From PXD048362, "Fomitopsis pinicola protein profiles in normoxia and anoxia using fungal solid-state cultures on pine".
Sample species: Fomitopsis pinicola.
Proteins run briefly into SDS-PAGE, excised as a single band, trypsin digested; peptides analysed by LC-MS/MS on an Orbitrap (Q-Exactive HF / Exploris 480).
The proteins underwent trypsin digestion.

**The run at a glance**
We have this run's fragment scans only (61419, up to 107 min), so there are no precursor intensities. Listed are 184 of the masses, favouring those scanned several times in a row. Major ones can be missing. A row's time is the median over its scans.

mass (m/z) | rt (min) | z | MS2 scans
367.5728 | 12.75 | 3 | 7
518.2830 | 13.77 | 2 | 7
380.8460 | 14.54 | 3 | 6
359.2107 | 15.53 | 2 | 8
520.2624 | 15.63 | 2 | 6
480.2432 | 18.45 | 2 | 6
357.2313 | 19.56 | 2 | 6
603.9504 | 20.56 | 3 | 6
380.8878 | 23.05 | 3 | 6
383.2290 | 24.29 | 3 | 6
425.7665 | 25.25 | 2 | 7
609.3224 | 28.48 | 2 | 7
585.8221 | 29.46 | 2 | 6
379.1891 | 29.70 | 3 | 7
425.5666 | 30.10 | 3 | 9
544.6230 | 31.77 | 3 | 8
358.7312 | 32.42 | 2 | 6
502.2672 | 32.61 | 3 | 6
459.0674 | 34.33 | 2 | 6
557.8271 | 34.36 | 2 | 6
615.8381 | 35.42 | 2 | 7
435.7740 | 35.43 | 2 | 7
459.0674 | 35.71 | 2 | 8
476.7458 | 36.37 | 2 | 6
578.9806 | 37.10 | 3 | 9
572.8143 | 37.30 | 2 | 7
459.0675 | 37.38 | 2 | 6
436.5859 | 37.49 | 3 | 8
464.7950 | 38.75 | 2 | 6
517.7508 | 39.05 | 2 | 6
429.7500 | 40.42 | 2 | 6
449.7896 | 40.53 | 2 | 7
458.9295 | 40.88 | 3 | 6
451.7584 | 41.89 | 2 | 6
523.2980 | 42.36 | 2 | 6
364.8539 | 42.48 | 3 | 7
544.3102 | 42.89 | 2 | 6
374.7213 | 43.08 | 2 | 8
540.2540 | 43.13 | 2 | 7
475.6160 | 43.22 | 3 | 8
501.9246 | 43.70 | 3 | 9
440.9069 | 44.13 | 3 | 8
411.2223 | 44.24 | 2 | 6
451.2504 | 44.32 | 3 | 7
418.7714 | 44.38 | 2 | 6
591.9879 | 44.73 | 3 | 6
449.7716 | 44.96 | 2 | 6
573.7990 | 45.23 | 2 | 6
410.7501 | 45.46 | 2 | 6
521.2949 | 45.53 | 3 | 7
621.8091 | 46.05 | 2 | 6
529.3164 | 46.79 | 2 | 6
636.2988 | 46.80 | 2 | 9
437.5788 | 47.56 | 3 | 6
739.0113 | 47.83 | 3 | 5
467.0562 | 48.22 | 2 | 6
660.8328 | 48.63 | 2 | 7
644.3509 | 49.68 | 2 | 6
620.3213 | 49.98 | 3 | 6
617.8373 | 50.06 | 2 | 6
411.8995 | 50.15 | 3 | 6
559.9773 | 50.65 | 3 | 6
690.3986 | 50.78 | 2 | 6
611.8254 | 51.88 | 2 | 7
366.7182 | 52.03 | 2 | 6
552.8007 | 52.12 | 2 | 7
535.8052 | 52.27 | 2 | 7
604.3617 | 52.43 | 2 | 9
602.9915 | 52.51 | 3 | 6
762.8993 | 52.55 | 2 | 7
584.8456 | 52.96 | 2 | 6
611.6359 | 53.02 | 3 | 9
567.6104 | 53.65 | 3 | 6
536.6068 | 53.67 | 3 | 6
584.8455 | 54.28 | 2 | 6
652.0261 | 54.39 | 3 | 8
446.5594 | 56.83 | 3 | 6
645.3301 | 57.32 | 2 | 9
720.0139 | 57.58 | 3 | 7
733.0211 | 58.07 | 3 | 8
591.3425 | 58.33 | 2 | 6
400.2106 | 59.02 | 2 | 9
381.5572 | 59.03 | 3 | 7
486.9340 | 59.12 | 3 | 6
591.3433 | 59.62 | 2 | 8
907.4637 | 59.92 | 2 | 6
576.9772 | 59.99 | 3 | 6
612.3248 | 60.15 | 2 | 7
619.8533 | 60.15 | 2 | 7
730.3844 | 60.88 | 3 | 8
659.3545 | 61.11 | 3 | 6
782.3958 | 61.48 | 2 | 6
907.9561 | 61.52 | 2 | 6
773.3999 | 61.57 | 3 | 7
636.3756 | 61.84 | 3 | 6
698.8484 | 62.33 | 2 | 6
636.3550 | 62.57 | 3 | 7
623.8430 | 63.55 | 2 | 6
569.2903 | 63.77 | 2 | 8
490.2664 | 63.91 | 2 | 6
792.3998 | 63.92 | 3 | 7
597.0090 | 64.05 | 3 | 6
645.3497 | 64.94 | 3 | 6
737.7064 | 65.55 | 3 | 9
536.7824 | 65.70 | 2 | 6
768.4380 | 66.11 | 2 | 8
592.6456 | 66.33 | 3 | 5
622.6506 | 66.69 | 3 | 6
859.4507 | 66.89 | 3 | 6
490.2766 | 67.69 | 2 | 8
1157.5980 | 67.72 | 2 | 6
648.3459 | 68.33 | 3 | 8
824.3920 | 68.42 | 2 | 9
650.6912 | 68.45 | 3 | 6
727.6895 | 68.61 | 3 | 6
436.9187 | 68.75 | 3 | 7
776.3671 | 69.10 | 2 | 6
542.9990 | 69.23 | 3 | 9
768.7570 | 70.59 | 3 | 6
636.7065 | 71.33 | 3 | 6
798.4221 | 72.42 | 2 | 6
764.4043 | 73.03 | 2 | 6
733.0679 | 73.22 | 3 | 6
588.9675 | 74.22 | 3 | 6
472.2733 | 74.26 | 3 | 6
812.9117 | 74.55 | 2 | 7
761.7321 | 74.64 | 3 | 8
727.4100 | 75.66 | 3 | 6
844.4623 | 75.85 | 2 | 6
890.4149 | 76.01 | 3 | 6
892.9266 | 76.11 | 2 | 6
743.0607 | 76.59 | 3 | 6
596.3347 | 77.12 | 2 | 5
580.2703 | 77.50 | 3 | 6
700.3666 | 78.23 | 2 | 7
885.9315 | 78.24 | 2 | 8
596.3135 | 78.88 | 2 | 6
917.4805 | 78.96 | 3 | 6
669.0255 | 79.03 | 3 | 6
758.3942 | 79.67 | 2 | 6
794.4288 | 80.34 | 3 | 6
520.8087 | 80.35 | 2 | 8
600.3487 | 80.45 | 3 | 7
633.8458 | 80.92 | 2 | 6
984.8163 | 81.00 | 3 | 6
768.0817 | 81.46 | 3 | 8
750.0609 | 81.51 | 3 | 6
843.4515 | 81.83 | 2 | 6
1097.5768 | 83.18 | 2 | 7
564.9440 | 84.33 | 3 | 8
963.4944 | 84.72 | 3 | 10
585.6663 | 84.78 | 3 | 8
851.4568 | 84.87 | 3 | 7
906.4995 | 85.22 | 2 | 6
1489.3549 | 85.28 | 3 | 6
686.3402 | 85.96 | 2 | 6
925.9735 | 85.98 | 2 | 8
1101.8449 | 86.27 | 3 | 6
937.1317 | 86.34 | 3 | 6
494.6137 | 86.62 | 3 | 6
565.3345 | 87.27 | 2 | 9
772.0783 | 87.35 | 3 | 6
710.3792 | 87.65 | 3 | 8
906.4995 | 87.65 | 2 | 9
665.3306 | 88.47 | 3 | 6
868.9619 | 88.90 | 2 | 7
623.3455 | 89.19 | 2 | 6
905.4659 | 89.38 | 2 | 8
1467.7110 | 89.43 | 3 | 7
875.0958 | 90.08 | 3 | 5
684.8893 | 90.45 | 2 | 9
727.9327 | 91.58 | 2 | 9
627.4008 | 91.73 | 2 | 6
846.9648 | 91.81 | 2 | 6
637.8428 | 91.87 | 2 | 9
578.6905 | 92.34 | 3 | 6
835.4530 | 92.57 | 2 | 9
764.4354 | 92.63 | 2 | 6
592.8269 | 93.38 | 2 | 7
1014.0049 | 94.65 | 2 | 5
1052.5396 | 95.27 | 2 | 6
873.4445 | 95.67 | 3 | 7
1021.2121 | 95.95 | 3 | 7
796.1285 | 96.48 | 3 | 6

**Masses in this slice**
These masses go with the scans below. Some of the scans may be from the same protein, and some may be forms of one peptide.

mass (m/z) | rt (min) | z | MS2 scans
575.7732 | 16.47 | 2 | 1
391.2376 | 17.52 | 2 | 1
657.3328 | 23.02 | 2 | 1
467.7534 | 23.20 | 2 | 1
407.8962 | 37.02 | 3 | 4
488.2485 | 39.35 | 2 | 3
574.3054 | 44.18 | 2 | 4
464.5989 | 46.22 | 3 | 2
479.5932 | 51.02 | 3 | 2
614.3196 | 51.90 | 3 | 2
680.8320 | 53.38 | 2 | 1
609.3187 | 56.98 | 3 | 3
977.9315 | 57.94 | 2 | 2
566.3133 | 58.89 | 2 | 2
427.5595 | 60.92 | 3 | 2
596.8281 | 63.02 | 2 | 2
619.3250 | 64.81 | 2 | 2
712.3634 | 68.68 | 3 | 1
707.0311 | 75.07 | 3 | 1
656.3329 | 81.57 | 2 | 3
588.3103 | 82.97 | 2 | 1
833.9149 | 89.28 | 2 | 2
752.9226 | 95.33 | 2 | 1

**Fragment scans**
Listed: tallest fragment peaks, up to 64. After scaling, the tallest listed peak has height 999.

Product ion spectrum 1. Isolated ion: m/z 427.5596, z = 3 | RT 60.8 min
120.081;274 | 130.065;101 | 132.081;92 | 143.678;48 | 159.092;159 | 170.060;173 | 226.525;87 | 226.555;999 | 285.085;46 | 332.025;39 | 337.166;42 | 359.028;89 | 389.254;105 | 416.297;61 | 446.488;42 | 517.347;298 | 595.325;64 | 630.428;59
Leading candidate: WDSDFLTLRK - highly likely, 90%
Interpreted peaks:
  120.08 imm. F
  159.09 imm. W
  389.25 y6^2
  416.30 y3
  517.35 y4
  630.43 y5

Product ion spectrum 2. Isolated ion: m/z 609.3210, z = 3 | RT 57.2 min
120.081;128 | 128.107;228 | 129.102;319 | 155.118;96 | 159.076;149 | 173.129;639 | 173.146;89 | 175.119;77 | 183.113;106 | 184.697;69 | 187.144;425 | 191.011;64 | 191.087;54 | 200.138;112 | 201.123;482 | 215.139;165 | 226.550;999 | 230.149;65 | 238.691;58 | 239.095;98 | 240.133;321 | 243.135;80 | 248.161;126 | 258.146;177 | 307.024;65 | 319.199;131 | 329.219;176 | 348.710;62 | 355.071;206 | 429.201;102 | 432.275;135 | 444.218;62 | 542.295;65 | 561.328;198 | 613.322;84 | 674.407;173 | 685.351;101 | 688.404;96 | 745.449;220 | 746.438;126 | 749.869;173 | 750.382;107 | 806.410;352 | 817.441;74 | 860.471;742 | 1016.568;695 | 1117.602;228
Leading candidate: no confident match
Several fragments fit a peptide of similar m/z: VTGVDAIELATK (2+, m/z 608.84): b2 201.12, y2 248.16, b3 258.15, y3 319.20, y5 561.33, y6 674.41, y7 745.45, y8 860.47, y10 1016.57

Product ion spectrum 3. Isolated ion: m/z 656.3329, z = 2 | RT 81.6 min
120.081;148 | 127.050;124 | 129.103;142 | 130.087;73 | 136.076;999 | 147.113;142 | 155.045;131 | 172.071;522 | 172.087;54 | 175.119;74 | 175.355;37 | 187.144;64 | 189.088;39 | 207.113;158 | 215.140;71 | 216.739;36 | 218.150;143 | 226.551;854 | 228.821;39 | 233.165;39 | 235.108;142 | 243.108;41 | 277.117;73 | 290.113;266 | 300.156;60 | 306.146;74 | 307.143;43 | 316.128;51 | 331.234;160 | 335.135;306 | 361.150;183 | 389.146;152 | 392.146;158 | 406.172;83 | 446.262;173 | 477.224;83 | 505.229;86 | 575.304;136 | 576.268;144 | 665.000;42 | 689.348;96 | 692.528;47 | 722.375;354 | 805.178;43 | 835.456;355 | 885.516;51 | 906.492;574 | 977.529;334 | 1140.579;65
Leading candidate: GNYAALFEDLAK - almost certain, 99%
Interpreted peaks:
  120.08 imm. F
  129.10 y1-18
  130.09 y1-17
  136.08 imm. Y
  147.11 y1
  155.05 b2-17
  172.07 b2
  207.11 internal-YA-28
  218.15 y2
  235.11 internal-YA
  277.12 internal-FE
  300.16 internal-DLA
  306.15 internal-YAA
  307.14 a3
  331.23 y3
  335.14 b3
  389.15 b4-17
  392.15 internal-FED
  406.17 b4
  446.26 y4
  505.23 internal-LFED
  575.30 y5
  722.38 y6
  835.46 y7
  906.49 y8
  977.53 y9

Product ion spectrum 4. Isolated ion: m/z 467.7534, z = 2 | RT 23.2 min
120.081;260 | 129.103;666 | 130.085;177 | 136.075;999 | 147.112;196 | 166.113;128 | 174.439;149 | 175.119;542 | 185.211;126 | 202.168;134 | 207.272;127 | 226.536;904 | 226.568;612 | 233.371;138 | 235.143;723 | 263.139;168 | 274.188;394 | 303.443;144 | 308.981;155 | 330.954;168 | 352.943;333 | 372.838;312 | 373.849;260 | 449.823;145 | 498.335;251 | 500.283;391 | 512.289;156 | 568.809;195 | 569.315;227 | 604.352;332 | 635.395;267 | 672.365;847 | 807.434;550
Leading candidate: VYTAPEVR - highly likely, 90%
Interpreted peaks:
  136.08 imm. Y
  175.12 y1
  235.14 a2
  263.14 b2
  274.19 y2
  500.28 y4
  672.37 y6

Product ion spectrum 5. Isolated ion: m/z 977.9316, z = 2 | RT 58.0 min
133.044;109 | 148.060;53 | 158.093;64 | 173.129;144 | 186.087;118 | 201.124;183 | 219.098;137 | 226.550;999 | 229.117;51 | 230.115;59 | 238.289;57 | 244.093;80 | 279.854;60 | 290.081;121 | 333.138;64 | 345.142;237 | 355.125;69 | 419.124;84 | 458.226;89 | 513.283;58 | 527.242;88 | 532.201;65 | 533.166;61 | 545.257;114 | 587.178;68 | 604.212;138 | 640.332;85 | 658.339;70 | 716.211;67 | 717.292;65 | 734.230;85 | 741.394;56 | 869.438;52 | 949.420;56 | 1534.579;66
Leading candidate: no reliable match

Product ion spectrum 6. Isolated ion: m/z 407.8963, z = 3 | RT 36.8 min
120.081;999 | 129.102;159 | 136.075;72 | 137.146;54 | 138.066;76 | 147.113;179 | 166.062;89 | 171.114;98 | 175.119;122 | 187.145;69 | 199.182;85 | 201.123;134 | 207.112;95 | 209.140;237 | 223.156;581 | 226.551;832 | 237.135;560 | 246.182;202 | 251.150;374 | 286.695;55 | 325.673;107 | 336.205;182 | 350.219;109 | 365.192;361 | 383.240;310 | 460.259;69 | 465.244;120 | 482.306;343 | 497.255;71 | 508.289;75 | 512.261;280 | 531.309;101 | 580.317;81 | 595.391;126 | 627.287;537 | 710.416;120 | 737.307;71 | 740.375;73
Leading candidate: HLNFVEPLPR - highly likely, 95%
Interpreted peaks:
  120.08 imm. F
  175.12 y1
  223.16 a2
  251.15 b2
  365.19 b3
  482.31 y4
  512.26 b4
  710.42 y6
  740.38 b6

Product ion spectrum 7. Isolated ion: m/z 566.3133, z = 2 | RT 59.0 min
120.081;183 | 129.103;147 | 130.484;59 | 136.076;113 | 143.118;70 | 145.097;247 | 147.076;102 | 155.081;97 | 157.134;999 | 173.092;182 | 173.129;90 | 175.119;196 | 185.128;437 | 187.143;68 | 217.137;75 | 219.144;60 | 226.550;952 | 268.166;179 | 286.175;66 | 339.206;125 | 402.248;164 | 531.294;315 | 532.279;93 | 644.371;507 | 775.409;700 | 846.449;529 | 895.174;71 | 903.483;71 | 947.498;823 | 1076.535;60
Leading candidate: AITAMIENIR - almost certain, 99%
Interpreted peaks:
  145.10 internal-TA-28
  155.08 internal-TA-18
  157.13 a2
  173.09 internal-TA
  175.12 y1
  185.13 b2
  268.17 b3-18
  286.18 b3
  339.21 b4-18
  402.25 y3
  531.29 y4
  644.37 y5
  775.41 y6
  846.45 y7
  947.50 y8

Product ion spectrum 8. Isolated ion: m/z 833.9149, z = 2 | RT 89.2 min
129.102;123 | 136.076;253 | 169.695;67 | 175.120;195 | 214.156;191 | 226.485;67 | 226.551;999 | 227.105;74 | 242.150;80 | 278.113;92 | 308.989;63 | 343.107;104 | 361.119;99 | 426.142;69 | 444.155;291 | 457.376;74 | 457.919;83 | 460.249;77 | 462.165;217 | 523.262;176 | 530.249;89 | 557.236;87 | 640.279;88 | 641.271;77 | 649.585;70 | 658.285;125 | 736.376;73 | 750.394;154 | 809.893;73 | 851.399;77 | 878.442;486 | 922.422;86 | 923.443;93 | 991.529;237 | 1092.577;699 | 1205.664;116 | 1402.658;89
Leading candidate: unassigned

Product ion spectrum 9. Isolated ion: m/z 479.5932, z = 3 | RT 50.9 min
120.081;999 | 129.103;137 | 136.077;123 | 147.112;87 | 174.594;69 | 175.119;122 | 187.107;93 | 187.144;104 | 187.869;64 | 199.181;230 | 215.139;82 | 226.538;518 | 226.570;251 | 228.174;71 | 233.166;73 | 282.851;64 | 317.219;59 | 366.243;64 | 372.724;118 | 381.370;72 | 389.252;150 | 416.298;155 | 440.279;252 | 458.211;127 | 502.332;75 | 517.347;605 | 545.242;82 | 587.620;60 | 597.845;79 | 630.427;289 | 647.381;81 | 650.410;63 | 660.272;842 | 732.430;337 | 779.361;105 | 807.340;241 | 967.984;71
Against scan 1, the neutral mass is about 156.10 Da heavier. Recurring here: that scan's y3, y4, y5 and y6^2.
Leading candidate: RWDSDFLTLRK - almost certain, 99%
Interpreted peaks:
  120.08 imm. F
  129.10 y1-18
  147.11 y1
  187.14 internal-LT-28
  215.14 internal-LT
  389.25 y6^2
  416.30 y3
  458.21 b3
  517.35 y4
  545.24 b4
  630.43 y5
  660.27 b5
  807.34 b6

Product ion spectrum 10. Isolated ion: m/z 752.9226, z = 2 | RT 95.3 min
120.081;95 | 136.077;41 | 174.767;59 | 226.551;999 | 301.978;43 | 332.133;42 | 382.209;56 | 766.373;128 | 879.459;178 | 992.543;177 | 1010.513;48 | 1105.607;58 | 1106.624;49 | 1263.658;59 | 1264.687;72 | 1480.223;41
Leading candidate: GAIGTLLISDELFR - highly likely, 90%
Interpreted peaks:
  120.08 imm. F
  382.21 b5-18
  766.37 y6
  879.46 y7
  992.54 y8
  1105.61 y9

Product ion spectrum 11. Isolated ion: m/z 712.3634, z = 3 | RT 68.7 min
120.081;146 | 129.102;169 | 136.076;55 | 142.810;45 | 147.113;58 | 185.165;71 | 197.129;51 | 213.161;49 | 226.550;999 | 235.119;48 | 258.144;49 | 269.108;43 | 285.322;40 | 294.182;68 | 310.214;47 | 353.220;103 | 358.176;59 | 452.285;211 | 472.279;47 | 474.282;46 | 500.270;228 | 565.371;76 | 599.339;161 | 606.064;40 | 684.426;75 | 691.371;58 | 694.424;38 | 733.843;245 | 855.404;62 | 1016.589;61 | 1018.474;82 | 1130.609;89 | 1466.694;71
Leading candidate: M[+15.9949]PLVLVPHDVYHEDWIR - highly likely, 90%
Interpreted peaks:
  136.08 imm. Y
  294.18 b3-64
  358.18 b3
  474.28 y3
  733.84 y11^2
  855.40 y6
  1018.47 y7
  1466.69 y11

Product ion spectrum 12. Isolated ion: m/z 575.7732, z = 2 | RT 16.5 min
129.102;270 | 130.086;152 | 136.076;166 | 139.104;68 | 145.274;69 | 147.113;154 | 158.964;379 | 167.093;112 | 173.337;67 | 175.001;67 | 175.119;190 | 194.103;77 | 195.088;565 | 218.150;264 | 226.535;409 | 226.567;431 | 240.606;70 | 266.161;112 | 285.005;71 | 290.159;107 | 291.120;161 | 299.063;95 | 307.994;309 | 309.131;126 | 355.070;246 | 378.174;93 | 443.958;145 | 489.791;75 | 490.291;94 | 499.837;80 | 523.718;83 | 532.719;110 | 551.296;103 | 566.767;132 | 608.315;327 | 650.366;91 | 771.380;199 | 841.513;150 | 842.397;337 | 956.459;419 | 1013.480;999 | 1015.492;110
Leading candidate: HGNAYGGVYGR - almost certain, 99%
Interpreted peaks:
  136.08 imm. Y
  167.09 a2
  175.12 y1
  195.09 b2
  291.12 b3-18
  309.13 b3
  378.17 y3-17
  551.30 y5
  566.77 prec-18^2
  608.32 y6
  771.38 y7
  956.46 y9
  1013.48 y10

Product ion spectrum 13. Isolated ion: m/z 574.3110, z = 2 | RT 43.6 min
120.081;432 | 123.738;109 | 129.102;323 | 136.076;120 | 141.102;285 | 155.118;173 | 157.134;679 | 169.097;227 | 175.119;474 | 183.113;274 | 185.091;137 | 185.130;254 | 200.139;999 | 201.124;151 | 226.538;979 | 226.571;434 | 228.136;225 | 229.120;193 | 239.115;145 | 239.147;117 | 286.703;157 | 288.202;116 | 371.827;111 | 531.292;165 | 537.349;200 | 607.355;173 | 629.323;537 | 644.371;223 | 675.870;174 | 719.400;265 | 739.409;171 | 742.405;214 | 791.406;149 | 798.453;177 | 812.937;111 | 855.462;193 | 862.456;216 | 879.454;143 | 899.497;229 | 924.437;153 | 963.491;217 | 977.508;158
Compared with scan 7, the neutral mass is about 16.00 Da heavier. The peaks in common include scan 7's b2, y1, y4 and y5. Shifted by that mass: scan 7's y6 to 791.41, y7 to 862.46, y8 to 963.49.
Leading candidate: AITAM[+15.9949]IENIR - almost certain, 99%
Interpreted peaks:
  157.13 a2
  175.12 y1
  185.13 b2
  288.20 y2
  531.29 y4
  644.37 y5
  791.41 y6
  862.46 y7
  899.50 y8-64
  963.49 y8

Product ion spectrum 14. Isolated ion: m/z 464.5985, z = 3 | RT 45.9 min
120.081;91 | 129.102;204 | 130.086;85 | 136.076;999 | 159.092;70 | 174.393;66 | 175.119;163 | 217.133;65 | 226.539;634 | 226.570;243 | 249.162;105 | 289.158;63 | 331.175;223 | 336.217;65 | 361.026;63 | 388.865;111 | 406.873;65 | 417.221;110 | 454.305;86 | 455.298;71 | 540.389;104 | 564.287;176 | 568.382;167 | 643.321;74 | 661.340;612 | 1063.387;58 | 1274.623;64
Leading candidate: AKGVVLYPFQNR - almost certain, 99%
Interpreted peaks:
  120.08 b3-18^2
  136.08 imm. Y
  175.12 y1
  289.16 y2
  331.18 y5^2
  417.22 y3
  455.30 b5
  540.39 a6
  564.29 y4
  568.38 b6
  661.34 y5

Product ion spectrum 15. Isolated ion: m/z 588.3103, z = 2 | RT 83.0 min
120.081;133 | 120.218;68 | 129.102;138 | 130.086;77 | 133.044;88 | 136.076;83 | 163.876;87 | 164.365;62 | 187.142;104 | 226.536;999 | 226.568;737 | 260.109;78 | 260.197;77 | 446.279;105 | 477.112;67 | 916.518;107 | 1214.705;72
Leading candidate: VC[+57.0215]LEDLWLK - highly likely, 90%
Interpreted peaks:
  129.10 y1-18
  130.09 y1-17
  133.04 imm. C(cam)
  260.11 b2
  260.20 y2
  446.28 y3
  916.52 y7

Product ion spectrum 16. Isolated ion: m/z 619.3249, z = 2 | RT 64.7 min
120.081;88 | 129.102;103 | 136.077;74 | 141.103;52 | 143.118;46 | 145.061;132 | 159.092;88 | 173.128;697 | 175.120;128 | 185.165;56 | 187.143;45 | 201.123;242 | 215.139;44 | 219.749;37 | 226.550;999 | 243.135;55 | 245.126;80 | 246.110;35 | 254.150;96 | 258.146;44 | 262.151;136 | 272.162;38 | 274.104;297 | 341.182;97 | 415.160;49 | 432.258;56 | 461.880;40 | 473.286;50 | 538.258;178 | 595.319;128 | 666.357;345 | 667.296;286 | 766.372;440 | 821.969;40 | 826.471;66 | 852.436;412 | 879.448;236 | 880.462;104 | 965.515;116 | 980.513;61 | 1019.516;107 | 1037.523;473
Leading candidate: SLGTLVEFESR - almost certain, 99%
Interpreted peaks:
  120.08 imm. F
  173.13 a2
  175.12 y1
  187.14 internal-TL-28
  201.12 b2
  215.14 internal-TL
  245.13 y2-17
  254.15 internal-LGT-18
  258.15 b3
  262.15 y2
  272.16 internal-LGT
  341.18 b4-18
  538.26 y4
  667.30 y5
  766.37 y6
  879.45 y7
  980.51 y8
  1019.52 y9-18
  1037.52 y9
Likely also present: SGELWAYGISR (2+, m/z 619.81): b2 145.06, b3 274.10, y4 432.26, y5 595.32, y6 666.36, y7 852.44, y8 965.52

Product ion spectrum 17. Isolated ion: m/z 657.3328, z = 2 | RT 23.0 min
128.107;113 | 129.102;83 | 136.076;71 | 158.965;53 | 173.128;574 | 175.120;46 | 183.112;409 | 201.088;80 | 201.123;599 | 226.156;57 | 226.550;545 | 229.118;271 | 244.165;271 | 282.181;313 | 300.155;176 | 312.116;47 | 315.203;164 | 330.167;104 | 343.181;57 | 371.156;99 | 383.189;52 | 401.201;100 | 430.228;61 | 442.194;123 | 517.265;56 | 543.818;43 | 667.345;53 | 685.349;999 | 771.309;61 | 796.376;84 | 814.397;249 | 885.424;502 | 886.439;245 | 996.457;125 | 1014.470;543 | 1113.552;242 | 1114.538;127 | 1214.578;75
Leading candidate: VTVEAEPASDAPK - almost certain, 99%
Interpreted peaks:
  129.10 y1-18
  173.13 a2
  183.11 b2-18
  201.09 internal-EA
  201.12 b2
  226.16 y2-18
  229.12 internal-VE
  244.17 y2
  282.18 b3-18
  300.16 internal-VEA
  315.20 y3
  330.17 internal-TVE
  343.18 y7^2
  371.16 internal-PASD
  401.20 internal-TVEA
  430.23 y4
  442.19 internal-PASDA
  517.27 y5
  667.35 y7-18
  685.35 y7
  796.38 y8-18
  814.40 y8
  885.42 y9
  996.46 y10-18
  1014.47 y10
  1113.55 y11
  1214.58 y12

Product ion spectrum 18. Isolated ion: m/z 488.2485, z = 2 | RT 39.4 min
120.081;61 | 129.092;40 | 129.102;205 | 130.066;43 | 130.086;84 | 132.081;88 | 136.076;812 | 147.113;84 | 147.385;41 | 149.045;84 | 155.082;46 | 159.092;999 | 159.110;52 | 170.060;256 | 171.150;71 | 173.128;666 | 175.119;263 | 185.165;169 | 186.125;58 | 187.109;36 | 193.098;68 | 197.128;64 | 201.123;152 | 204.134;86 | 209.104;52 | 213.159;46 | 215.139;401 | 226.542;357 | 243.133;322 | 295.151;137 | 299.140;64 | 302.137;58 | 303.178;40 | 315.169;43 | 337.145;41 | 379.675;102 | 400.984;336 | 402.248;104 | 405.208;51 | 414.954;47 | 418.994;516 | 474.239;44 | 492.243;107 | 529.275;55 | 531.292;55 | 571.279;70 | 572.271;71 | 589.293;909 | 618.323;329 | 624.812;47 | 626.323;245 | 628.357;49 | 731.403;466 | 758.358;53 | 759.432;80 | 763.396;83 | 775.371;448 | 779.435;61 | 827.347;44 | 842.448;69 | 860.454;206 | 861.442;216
Leading candidate: SIWPSTER - almost certain, 98%
Interpreted peaks:
  159.09 imm. W
  173.13 a2
  175.12 y1
  201.12 b2
  295.15 y5^2
  379.68 y6-17^2
  405.21 y3
  492.24 y4
  571.28 b5
  572.27 y5-17
  589.29 y5
  775.37 y6

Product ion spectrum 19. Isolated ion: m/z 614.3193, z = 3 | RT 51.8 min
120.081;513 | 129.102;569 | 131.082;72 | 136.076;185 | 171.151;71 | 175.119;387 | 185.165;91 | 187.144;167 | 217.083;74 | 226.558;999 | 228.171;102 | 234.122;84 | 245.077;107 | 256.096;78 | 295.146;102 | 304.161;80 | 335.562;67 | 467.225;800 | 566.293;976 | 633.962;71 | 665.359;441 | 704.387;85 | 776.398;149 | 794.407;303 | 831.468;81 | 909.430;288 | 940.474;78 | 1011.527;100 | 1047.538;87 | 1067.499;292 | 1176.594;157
Leading candidate: not identified

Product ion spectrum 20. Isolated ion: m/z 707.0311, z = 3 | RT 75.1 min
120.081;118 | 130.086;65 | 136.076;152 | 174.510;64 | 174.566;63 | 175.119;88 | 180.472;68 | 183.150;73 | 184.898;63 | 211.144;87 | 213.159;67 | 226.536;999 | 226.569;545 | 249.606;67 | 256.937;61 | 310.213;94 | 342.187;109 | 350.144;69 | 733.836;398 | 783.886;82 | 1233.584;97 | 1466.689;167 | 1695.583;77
Against scan 11, this peptide measures about 16.00 Da lighter. Shared peaks include scan 11's y11 and y11^2. Shifted by that mass: scan 11's b3 to 342.19.
Leading candidate: MPLVLVPHDVYHEDWIR - about even, 60%
Interpreted peaks:
  136.08 imm. Y
  175.12 y1
  310.21 internal-PLV
  342.19 b3
  350.14 internal-PHD
  733.84 y11^2
  1466.69 y11

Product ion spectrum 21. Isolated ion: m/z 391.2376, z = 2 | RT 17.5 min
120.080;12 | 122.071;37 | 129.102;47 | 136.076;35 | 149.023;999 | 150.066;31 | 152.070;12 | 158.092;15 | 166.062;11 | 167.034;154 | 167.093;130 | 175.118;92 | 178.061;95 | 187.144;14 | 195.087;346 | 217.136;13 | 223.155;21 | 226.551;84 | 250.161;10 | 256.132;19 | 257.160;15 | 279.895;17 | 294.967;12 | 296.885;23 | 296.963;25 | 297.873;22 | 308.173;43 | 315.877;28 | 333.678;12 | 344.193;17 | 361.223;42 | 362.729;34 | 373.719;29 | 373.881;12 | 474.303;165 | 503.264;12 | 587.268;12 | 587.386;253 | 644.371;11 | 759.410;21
Leading candidate: GHILSVR - almost certain, 98%
Interpreted peaks:
  158.09 y1-17
  167.09 a2
  175.12 y1
  195.09 b2
  257.16 y2-17
  308.17 b3
  344.19 y3-17
  361.22 y3
  362.73 y6^2
  474.30 y4
  587.39 y5

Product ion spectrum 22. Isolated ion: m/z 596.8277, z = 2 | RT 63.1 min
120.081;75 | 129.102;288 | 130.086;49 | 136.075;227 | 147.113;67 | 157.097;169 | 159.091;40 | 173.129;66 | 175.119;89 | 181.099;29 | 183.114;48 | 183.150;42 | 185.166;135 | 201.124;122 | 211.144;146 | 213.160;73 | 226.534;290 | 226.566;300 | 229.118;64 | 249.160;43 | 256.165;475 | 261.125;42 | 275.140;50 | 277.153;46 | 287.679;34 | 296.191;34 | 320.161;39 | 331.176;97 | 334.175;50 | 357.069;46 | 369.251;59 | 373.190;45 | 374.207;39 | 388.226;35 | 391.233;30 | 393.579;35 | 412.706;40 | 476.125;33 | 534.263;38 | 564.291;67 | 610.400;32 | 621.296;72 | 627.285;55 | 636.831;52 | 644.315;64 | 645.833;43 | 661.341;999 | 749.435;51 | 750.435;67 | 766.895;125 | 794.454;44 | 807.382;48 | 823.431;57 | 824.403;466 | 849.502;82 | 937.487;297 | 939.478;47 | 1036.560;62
Against scan 14, this peptide measures about 199.13 Da lighter. Recurring here: scan 14's y1, y4, y5 and y5^2. Shifted by that mass: that scan's b5 to 256.17 (b3 here), b6 to 369.25 (b4 here).
Leading candidate: GVVLYPFQNR - almost certain, 99%
Interpreted peaks:
  120.08 imm. F
  129.10 a2
  136.08 imm. Y
  157.10 b2
  175.12 y1
  185.17 internal-VL-28
  213.16 internal-VL
  249.16 internal-LY-28
  256.17 b3
  261.13 internal-YP
  277.15 internal-LY
  331.18 y5^2
  369.25 b4
  373.19 internal-PFQ
  374.21 internal-LYP
  412.71 y6^2
  564.29 y4
  644.32 y5-17
  661.34 y5
  807.38 y6-17
  824.40 y6
  937.49 y7
  1036.56 y8

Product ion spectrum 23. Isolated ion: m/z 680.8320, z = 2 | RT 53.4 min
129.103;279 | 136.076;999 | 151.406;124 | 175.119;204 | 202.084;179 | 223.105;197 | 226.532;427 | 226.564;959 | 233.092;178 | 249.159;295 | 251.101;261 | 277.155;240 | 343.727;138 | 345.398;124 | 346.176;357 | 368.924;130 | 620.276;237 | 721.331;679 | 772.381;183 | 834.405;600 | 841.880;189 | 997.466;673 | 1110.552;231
Leading candidate: YSLYLTC[+57.0215]TSPR - almost certain, 99%
Interpreted peaks:
  136.08 imm. Y
  175.12 y1
  223.11 a2
  233.09 b2-18
  249.16 internal-LY-28
  251.10 b2
  277.16 internal-LY
  346.18 b3-18
  620.28 y5
  721.33 y6
  834.41 y7
  997.47 y8
  1110.55 y9

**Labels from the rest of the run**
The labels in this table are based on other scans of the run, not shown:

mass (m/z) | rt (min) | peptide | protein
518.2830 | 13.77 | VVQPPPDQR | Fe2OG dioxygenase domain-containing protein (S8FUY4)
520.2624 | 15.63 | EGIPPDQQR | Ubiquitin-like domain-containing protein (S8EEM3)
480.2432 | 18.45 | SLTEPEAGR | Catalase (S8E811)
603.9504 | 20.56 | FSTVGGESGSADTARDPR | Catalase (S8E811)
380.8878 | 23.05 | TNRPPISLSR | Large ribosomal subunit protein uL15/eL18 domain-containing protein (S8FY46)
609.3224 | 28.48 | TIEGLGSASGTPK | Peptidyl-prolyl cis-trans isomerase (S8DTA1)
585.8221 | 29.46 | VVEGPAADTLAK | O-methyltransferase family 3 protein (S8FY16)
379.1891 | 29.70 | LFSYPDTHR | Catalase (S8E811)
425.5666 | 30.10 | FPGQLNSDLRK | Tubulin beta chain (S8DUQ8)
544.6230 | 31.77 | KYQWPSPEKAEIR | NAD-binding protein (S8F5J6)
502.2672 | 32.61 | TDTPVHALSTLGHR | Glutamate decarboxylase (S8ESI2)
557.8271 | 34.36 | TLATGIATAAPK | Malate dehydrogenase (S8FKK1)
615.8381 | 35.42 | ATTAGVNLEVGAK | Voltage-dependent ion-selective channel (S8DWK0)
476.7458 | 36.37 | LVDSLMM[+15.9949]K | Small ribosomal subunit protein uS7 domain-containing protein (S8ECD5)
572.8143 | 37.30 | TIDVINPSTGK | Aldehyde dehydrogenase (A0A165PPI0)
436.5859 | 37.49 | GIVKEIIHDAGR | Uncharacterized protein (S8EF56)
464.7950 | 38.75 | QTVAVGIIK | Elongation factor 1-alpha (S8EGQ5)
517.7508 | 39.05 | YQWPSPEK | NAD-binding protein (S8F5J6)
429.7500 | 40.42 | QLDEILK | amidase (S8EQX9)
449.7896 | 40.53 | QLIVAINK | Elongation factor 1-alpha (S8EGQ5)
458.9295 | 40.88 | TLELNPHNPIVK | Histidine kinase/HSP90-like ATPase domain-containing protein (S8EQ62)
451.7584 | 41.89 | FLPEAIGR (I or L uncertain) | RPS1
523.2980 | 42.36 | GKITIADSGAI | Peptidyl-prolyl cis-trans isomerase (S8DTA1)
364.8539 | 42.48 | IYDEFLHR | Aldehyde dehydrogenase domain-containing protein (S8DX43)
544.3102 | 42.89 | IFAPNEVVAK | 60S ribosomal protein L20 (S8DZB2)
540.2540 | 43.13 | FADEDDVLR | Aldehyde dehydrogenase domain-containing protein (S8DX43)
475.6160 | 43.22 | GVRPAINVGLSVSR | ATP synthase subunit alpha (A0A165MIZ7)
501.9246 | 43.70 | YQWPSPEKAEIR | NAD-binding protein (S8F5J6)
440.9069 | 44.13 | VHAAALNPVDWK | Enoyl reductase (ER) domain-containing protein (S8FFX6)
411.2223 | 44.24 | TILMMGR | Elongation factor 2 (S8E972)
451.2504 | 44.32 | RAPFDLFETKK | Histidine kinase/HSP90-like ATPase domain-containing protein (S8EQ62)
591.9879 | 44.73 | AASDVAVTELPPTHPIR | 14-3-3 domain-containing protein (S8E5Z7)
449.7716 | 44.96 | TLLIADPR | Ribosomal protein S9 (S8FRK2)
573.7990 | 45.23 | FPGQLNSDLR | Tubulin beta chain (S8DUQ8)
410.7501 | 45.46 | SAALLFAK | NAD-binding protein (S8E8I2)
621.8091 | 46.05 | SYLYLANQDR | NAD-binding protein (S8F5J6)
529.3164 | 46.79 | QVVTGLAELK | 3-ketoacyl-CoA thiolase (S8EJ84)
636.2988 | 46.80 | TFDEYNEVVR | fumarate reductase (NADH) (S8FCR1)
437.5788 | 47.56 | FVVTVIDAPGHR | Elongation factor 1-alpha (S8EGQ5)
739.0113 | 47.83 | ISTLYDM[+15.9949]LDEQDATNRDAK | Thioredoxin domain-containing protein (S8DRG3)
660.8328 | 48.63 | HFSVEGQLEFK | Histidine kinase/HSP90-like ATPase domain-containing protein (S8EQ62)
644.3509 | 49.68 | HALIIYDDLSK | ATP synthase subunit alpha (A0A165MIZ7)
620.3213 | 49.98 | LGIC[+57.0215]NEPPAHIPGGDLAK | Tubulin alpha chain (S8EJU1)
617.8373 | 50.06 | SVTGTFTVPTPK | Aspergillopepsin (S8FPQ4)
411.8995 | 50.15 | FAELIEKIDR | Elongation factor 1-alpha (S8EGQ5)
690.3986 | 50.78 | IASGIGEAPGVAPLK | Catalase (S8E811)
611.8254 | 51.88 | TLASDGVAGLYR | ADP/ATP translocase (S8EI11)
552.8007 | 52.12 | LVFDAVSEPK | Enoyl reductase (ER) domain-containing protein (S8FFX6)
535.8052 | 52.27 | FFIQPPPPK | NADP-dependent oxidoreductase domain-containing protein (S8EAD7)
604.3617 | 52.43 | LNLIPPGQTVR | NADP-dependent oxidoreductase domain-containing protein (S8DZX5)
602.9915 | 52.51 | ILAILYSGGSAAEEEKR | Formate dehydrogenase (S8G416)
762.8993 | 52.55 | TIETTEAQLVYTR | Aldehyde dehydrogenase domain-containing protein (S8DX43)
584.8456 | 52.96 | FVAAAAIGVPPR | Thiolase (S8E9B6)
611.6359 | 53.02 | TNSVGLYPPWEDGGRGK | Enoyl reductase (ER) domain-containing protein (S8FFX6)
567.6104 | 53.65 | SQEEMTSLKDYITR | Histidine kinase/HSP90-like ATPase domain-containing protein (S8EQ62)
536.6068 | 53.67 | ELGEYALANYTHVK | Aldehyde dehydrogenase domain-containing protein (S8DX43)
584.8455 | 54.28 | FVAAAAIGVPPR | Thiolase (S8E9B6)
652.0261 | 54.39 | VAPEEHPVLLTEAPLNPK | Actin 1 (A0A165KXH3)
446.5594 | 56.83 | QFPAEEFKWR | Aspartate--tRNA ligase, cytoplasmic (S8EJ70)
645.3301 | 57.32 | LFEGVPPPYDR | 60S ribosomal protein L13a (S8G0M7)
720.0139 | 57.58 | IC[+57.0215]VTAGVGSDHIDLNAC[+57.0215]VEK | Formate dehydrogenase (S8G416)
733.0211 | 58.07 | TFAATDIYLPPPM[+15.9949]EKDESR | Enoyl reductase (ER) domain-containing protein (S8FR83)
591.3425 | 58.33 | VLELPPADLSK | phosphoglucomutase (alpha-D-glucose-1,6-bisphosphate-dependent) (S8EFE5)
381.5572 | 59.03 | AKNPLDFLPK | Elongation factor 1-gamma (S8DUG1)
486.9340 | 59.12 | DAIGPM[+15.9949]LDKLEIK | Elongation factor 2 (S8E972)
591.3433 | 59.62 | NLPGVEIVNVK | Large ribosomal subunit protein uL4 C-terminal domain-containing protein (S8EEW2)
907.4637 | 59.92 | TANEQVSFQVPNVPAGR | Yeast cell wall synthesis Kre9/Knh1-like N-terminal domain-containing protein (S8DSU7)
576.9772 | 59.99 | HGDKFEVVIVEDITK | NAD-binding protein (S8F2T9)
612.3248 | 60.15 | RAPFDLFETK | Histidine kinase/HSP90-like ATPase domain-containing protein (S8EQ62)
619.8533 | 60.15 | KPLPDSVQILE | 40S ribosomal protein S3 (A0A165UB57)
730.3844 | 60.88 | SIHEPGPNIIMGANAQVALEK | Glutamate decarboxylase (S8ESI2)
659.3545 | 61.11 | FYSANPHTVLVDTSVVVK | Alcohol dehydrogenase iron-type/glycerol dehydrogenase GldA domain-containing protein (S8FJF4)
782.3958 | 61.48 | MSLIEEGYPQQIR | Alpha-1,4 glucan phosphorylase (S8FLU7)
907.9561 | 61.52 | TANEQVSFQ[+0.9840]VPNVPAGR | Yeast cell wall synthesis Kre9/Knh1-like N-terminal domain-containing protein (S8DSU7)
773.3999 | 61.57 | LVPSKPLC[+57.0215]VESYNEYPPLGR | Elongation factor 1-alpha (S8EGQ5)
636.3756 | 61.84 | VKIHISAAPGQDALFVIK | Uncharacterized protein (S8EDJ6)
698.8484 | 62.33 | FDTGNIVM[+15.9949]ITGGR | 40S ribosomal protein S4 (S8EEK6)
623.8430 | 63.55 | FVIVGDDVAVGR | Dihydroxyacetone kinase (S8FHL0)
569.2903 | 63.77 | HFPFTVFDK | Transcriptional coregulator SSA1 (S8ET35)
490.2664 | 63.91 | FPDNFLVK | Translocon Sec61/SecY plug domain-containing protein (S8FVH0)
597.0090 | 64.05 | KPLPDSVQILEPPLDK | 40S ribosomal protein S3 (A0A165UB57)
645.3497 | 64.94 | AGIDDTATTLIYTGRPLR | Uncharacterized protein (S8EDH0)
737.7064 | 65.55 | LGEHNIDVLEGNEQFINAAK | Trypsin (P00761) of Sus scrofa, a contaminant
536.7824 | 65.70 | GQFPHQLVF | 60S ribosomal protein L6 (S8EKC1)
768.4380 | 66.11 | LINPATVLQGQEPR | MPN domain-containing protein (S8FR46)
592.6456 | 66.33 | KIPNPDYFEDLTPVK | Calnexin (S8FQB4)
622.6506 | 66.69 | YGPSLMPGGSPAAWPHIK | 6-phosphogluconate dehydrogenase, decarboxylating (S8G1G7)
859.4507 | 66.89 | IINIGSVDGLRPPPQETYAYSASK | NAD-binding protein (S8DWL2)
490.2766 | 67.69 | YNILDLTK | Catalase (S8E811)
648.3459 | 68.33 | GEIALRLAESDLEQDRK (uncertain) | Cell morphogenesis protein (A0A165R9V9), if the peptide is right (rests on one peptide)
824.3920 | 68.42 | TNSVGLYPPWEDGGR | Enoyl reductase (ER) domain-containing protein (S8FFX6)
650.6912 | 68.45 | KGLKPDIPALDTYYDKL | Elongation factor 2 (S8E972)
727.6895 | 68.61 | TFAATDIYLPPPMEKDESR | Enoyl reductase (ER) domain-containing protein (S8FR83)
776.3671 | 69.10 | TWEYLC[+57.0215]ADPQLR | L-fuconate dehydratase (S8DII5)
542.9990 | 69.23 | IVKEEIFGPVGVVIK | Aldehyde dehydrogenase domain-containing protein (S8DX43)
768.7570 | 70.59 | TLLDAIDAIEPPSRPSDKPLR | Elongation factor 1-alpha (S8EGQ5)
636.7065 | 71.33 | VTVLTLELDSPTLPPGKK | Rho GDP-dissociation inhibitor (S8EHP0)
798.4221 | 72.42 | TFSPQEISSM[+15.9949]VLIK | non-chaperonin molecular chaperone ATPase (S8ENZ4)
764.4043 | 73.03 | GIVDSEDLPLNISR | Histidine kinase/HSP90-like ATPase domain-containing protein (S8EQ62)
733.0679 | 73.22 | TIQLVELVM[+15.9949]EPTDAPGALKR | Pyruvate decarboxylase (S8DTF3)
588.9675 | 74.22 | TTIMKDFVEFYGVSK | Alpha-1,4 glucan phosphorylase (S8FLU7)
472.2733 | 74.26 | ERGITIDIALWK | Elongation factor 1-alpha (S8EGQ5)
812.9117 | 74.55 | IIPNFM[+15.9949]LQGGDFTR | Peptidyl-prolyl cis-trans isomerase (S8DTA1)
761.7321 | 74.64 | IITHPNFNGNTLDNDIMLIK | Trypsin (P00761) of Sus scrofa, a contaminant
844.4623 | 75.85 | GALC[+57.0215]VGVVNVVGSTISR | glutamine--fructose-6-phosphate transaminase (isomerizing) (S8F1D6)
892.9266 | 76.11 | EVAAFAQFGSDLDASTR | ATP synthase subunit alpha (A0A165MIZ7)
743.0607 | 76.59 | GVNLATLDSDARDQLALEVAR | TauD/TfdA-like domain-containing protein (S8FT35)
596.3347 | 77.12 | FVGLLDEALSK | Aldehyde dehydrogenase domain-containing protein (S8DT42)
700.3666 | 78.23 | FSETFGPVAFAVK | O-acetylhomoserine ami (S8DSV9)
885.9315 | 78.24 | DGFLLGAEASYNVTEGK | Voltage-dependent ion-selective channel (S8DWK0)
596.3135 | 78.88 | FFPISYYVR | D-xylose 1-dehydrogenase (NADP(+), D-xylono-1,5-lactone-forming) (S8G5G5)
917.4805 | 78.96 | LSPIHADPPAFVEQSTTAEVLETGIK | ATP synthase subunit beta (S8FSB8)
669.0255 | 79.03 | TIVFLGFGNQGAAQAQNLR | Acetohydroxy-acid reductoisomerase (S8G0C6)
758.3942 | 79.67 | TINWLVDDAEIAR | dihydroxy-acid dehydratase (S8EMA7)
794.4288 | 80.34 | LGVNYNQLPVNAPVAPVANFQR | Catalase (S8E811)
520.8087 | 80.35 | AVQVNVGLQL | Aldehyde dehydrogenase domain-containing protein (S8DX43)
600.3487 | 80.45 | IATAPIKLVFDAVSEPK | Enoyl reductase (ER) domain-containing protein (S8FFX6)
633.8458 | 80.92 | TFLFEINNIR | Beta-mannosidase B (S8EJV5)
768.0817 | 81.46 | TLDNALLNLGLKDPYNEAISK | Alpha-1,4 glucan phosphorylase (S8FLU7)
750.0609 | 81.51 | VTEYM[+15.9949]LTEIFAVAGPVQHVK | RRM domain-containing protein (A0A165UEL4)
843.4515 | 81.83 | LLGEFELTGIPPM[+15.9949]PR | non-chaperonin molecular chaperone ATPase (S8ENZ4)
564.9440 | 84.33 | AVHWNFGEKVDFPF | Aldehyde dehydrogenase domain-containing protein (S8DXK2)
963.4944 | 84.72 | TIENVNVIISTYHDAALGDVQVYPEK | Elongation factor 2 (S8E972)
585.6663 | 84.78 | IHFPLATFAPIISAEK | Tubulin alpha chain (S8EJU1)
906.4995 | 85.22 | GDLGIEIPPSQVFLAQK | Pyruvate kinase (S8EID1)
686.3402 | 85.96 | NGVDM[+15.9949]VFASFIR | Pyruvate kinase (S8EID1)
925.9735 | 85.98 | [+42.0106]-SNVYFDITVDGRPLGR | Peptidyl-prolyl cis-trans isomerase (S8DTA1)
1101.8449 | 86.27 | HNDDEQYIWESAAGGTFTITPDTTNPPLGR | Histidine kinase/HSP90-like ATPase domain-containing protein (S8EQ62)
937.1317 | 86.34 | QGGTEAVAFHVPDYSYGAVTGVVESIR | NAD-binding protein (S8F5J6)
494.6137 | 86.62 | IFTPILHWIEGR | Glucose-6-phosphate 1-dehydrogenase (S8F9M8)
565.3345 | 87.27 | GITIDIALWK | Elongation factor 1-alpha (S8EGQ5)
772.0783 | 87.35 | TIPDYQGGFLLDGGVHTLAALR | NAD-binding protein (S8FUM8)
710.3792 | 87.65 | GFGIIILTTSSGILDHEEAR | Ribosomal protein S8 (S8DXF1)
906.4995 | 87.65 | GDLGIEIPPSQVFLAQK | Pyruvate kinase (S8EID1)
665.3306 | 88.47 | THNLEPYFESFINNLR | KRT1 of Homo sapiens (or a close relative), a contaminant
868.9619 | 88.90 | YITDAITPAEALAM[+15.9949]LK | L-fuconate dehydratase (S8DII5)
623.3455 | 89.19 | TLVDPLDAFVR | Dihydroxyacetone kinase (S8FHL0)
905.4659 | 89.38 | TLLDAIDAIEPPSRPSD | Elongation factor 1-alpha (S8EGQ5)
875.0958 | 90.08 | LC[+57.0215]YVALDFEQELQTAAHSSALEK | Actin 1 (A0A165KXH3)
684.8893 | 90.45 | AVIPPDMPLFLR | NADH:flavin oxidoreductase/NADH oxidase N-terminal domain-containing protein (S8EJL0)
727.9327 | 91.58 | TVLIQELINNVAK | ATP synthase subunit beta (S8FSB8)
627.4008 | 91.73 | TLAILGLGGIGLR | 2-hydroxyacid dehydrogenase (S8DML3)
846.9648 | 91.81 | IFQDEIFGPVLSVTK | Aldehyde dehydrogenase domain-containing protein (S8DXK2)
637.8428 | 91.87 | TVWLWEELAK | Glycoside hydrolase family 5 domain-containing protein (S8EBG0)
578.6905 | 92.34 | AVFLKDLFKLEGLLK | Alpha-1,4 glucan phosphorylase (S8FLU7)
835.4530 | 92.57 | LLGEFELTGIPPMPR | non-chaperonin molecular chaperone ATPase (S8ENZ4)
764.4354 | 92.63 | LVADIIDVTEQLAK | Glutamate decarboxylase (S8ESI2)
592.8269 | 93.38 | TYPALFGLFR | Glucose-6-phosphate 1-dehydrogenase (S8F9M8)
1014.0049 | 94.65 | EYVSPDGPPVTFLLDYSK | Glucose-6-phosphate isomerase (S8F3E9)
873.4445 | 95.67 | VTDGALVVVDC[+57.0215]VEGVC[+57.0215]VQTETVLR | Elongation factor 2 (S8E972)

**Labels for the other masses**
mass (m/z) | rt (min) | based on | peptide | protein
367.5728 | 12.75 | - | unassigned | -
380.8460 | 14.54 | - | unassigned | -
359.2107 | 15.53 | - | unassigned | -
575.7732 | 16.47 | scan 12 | HGNAYGGVYGR | Uncharacterized protein (S8EE71)
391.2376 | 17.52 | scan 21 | GHILSVR | NAD-binding protein (S8EHP8)
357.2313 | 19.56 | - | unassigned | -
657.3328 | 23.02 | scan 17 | VTVEAEPASDAPK | 40S ribosomal protein S12 (S8FRK0)
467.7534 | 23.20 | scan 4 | VYTAPEVR | N-acetyltransferase domain-containing protein (S8DXY6)
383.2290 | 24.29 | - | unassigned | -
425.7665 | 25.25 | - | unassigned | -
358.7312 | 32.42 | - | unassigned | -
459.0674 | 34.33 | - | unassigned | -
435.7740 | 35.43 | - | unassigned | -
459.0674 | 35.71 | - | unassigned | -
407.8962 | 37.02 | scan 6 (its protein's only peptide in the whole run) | HLNFVEPLPR | Sec1-like protein (A0A165UIQ4) (rests on one peptide)
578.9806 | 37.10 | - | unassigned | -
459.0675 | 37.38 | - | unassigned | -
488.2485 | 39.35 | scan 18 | SIWPSTER | NAD-binding protein (S8EHP8)
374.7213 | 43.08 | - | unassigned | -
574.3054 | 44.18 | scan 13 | AITAM[+15.9949]IENIR | NAD-binding protein (S8EHP8)
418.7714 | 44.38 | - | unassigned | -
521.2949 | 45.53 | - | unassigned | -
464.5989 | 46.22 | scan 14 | AKGVVLYPFQNR | NAD-binding protein (S8EHP8)
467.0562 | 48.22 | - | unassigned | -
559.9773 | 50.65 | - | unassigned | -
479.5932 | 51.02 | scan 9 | RWDSDFLTLRK | NAD-binding protein (S8EHP8)
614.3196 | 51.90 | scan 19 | unassigned | -
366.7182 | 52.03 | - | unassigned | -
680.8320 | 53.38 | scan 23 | YSLYLTC[+57.0215]TSPR | Uncharacterized protein (S8EE71)
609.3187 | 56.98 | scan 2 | unassigned | -
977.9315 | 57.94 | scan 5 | unassigned | -
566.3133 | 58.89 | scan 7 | AITAMIENIR | NAD-binding protein (S8EHP8)
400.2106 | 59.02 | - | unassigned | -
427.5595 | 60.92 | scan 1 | WDSDFLTLRK | NAD-binding protein (S8EHP8)
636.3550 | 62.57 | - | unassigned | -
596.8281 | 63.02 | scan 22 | GVVLYPFQNR | NAD-binding protein (S8EHP8)
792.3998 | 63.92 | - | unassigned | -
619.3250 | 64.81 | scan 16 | SLGTLVEFESR | NAD-binding protein (S8EHP8)
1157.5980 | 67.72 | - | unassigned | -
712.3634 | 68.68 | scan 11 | M[+15.9949]PLVLVPHDVYHEDWIR | Uncharacterized protein (S8EE71)
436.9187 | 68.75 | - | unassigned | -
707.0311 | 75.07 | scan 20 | MPLVLVPHDVYHEDWIR (uncertain) | Uncharacterized protein (S8EE71), if the peptide is right
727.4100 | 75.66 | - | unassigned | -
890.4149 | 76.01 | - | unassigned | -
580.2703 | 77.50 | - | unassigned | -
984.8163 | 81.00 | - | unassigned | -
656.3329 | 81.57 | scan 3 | GNYAALFEDLAK | NAD-binding protein (S8EHP8)
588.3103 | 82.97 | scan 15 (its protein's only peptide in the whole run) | VC[+57.0215]LEDLWLK | IgA peptidase M64 (A0A165QL21) (rests on one peptide)
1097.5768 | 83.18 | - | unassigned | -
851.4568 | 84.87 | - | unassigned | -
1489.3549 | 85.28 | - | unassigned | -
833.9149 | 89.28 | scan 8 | unassigned | -
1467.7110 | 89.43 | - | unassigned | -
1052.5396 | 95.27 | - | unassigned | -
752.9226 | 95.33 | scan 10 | GAIGTLLISDELFR | Protein DOM34 homolog (S8G023)
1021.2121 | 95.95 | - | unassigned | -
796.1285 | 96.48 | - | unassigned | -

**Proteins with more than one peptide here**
- Scans 1, 3, 7, 9, 13, 14, 16, 18, 21 and 22: 9 peptides of NAD-binding protein (FOMPIDRAFT_161248, S8EHP8, Fomitopsis schrenkii). These scans cover residues 125-147, 158-168, 211-220, 257-263 and 328-347 of its 388 residues.
- Scans 11, 12 and 23: 3 peptides of Uncharacterized protein (FOMPIDRAFT_1047580, S8EE71, Fomitopsis schrenkii). These scans cover residues 485-501, 605-615 and 658-668 of its 676 residues. Scan 20 may belong here too.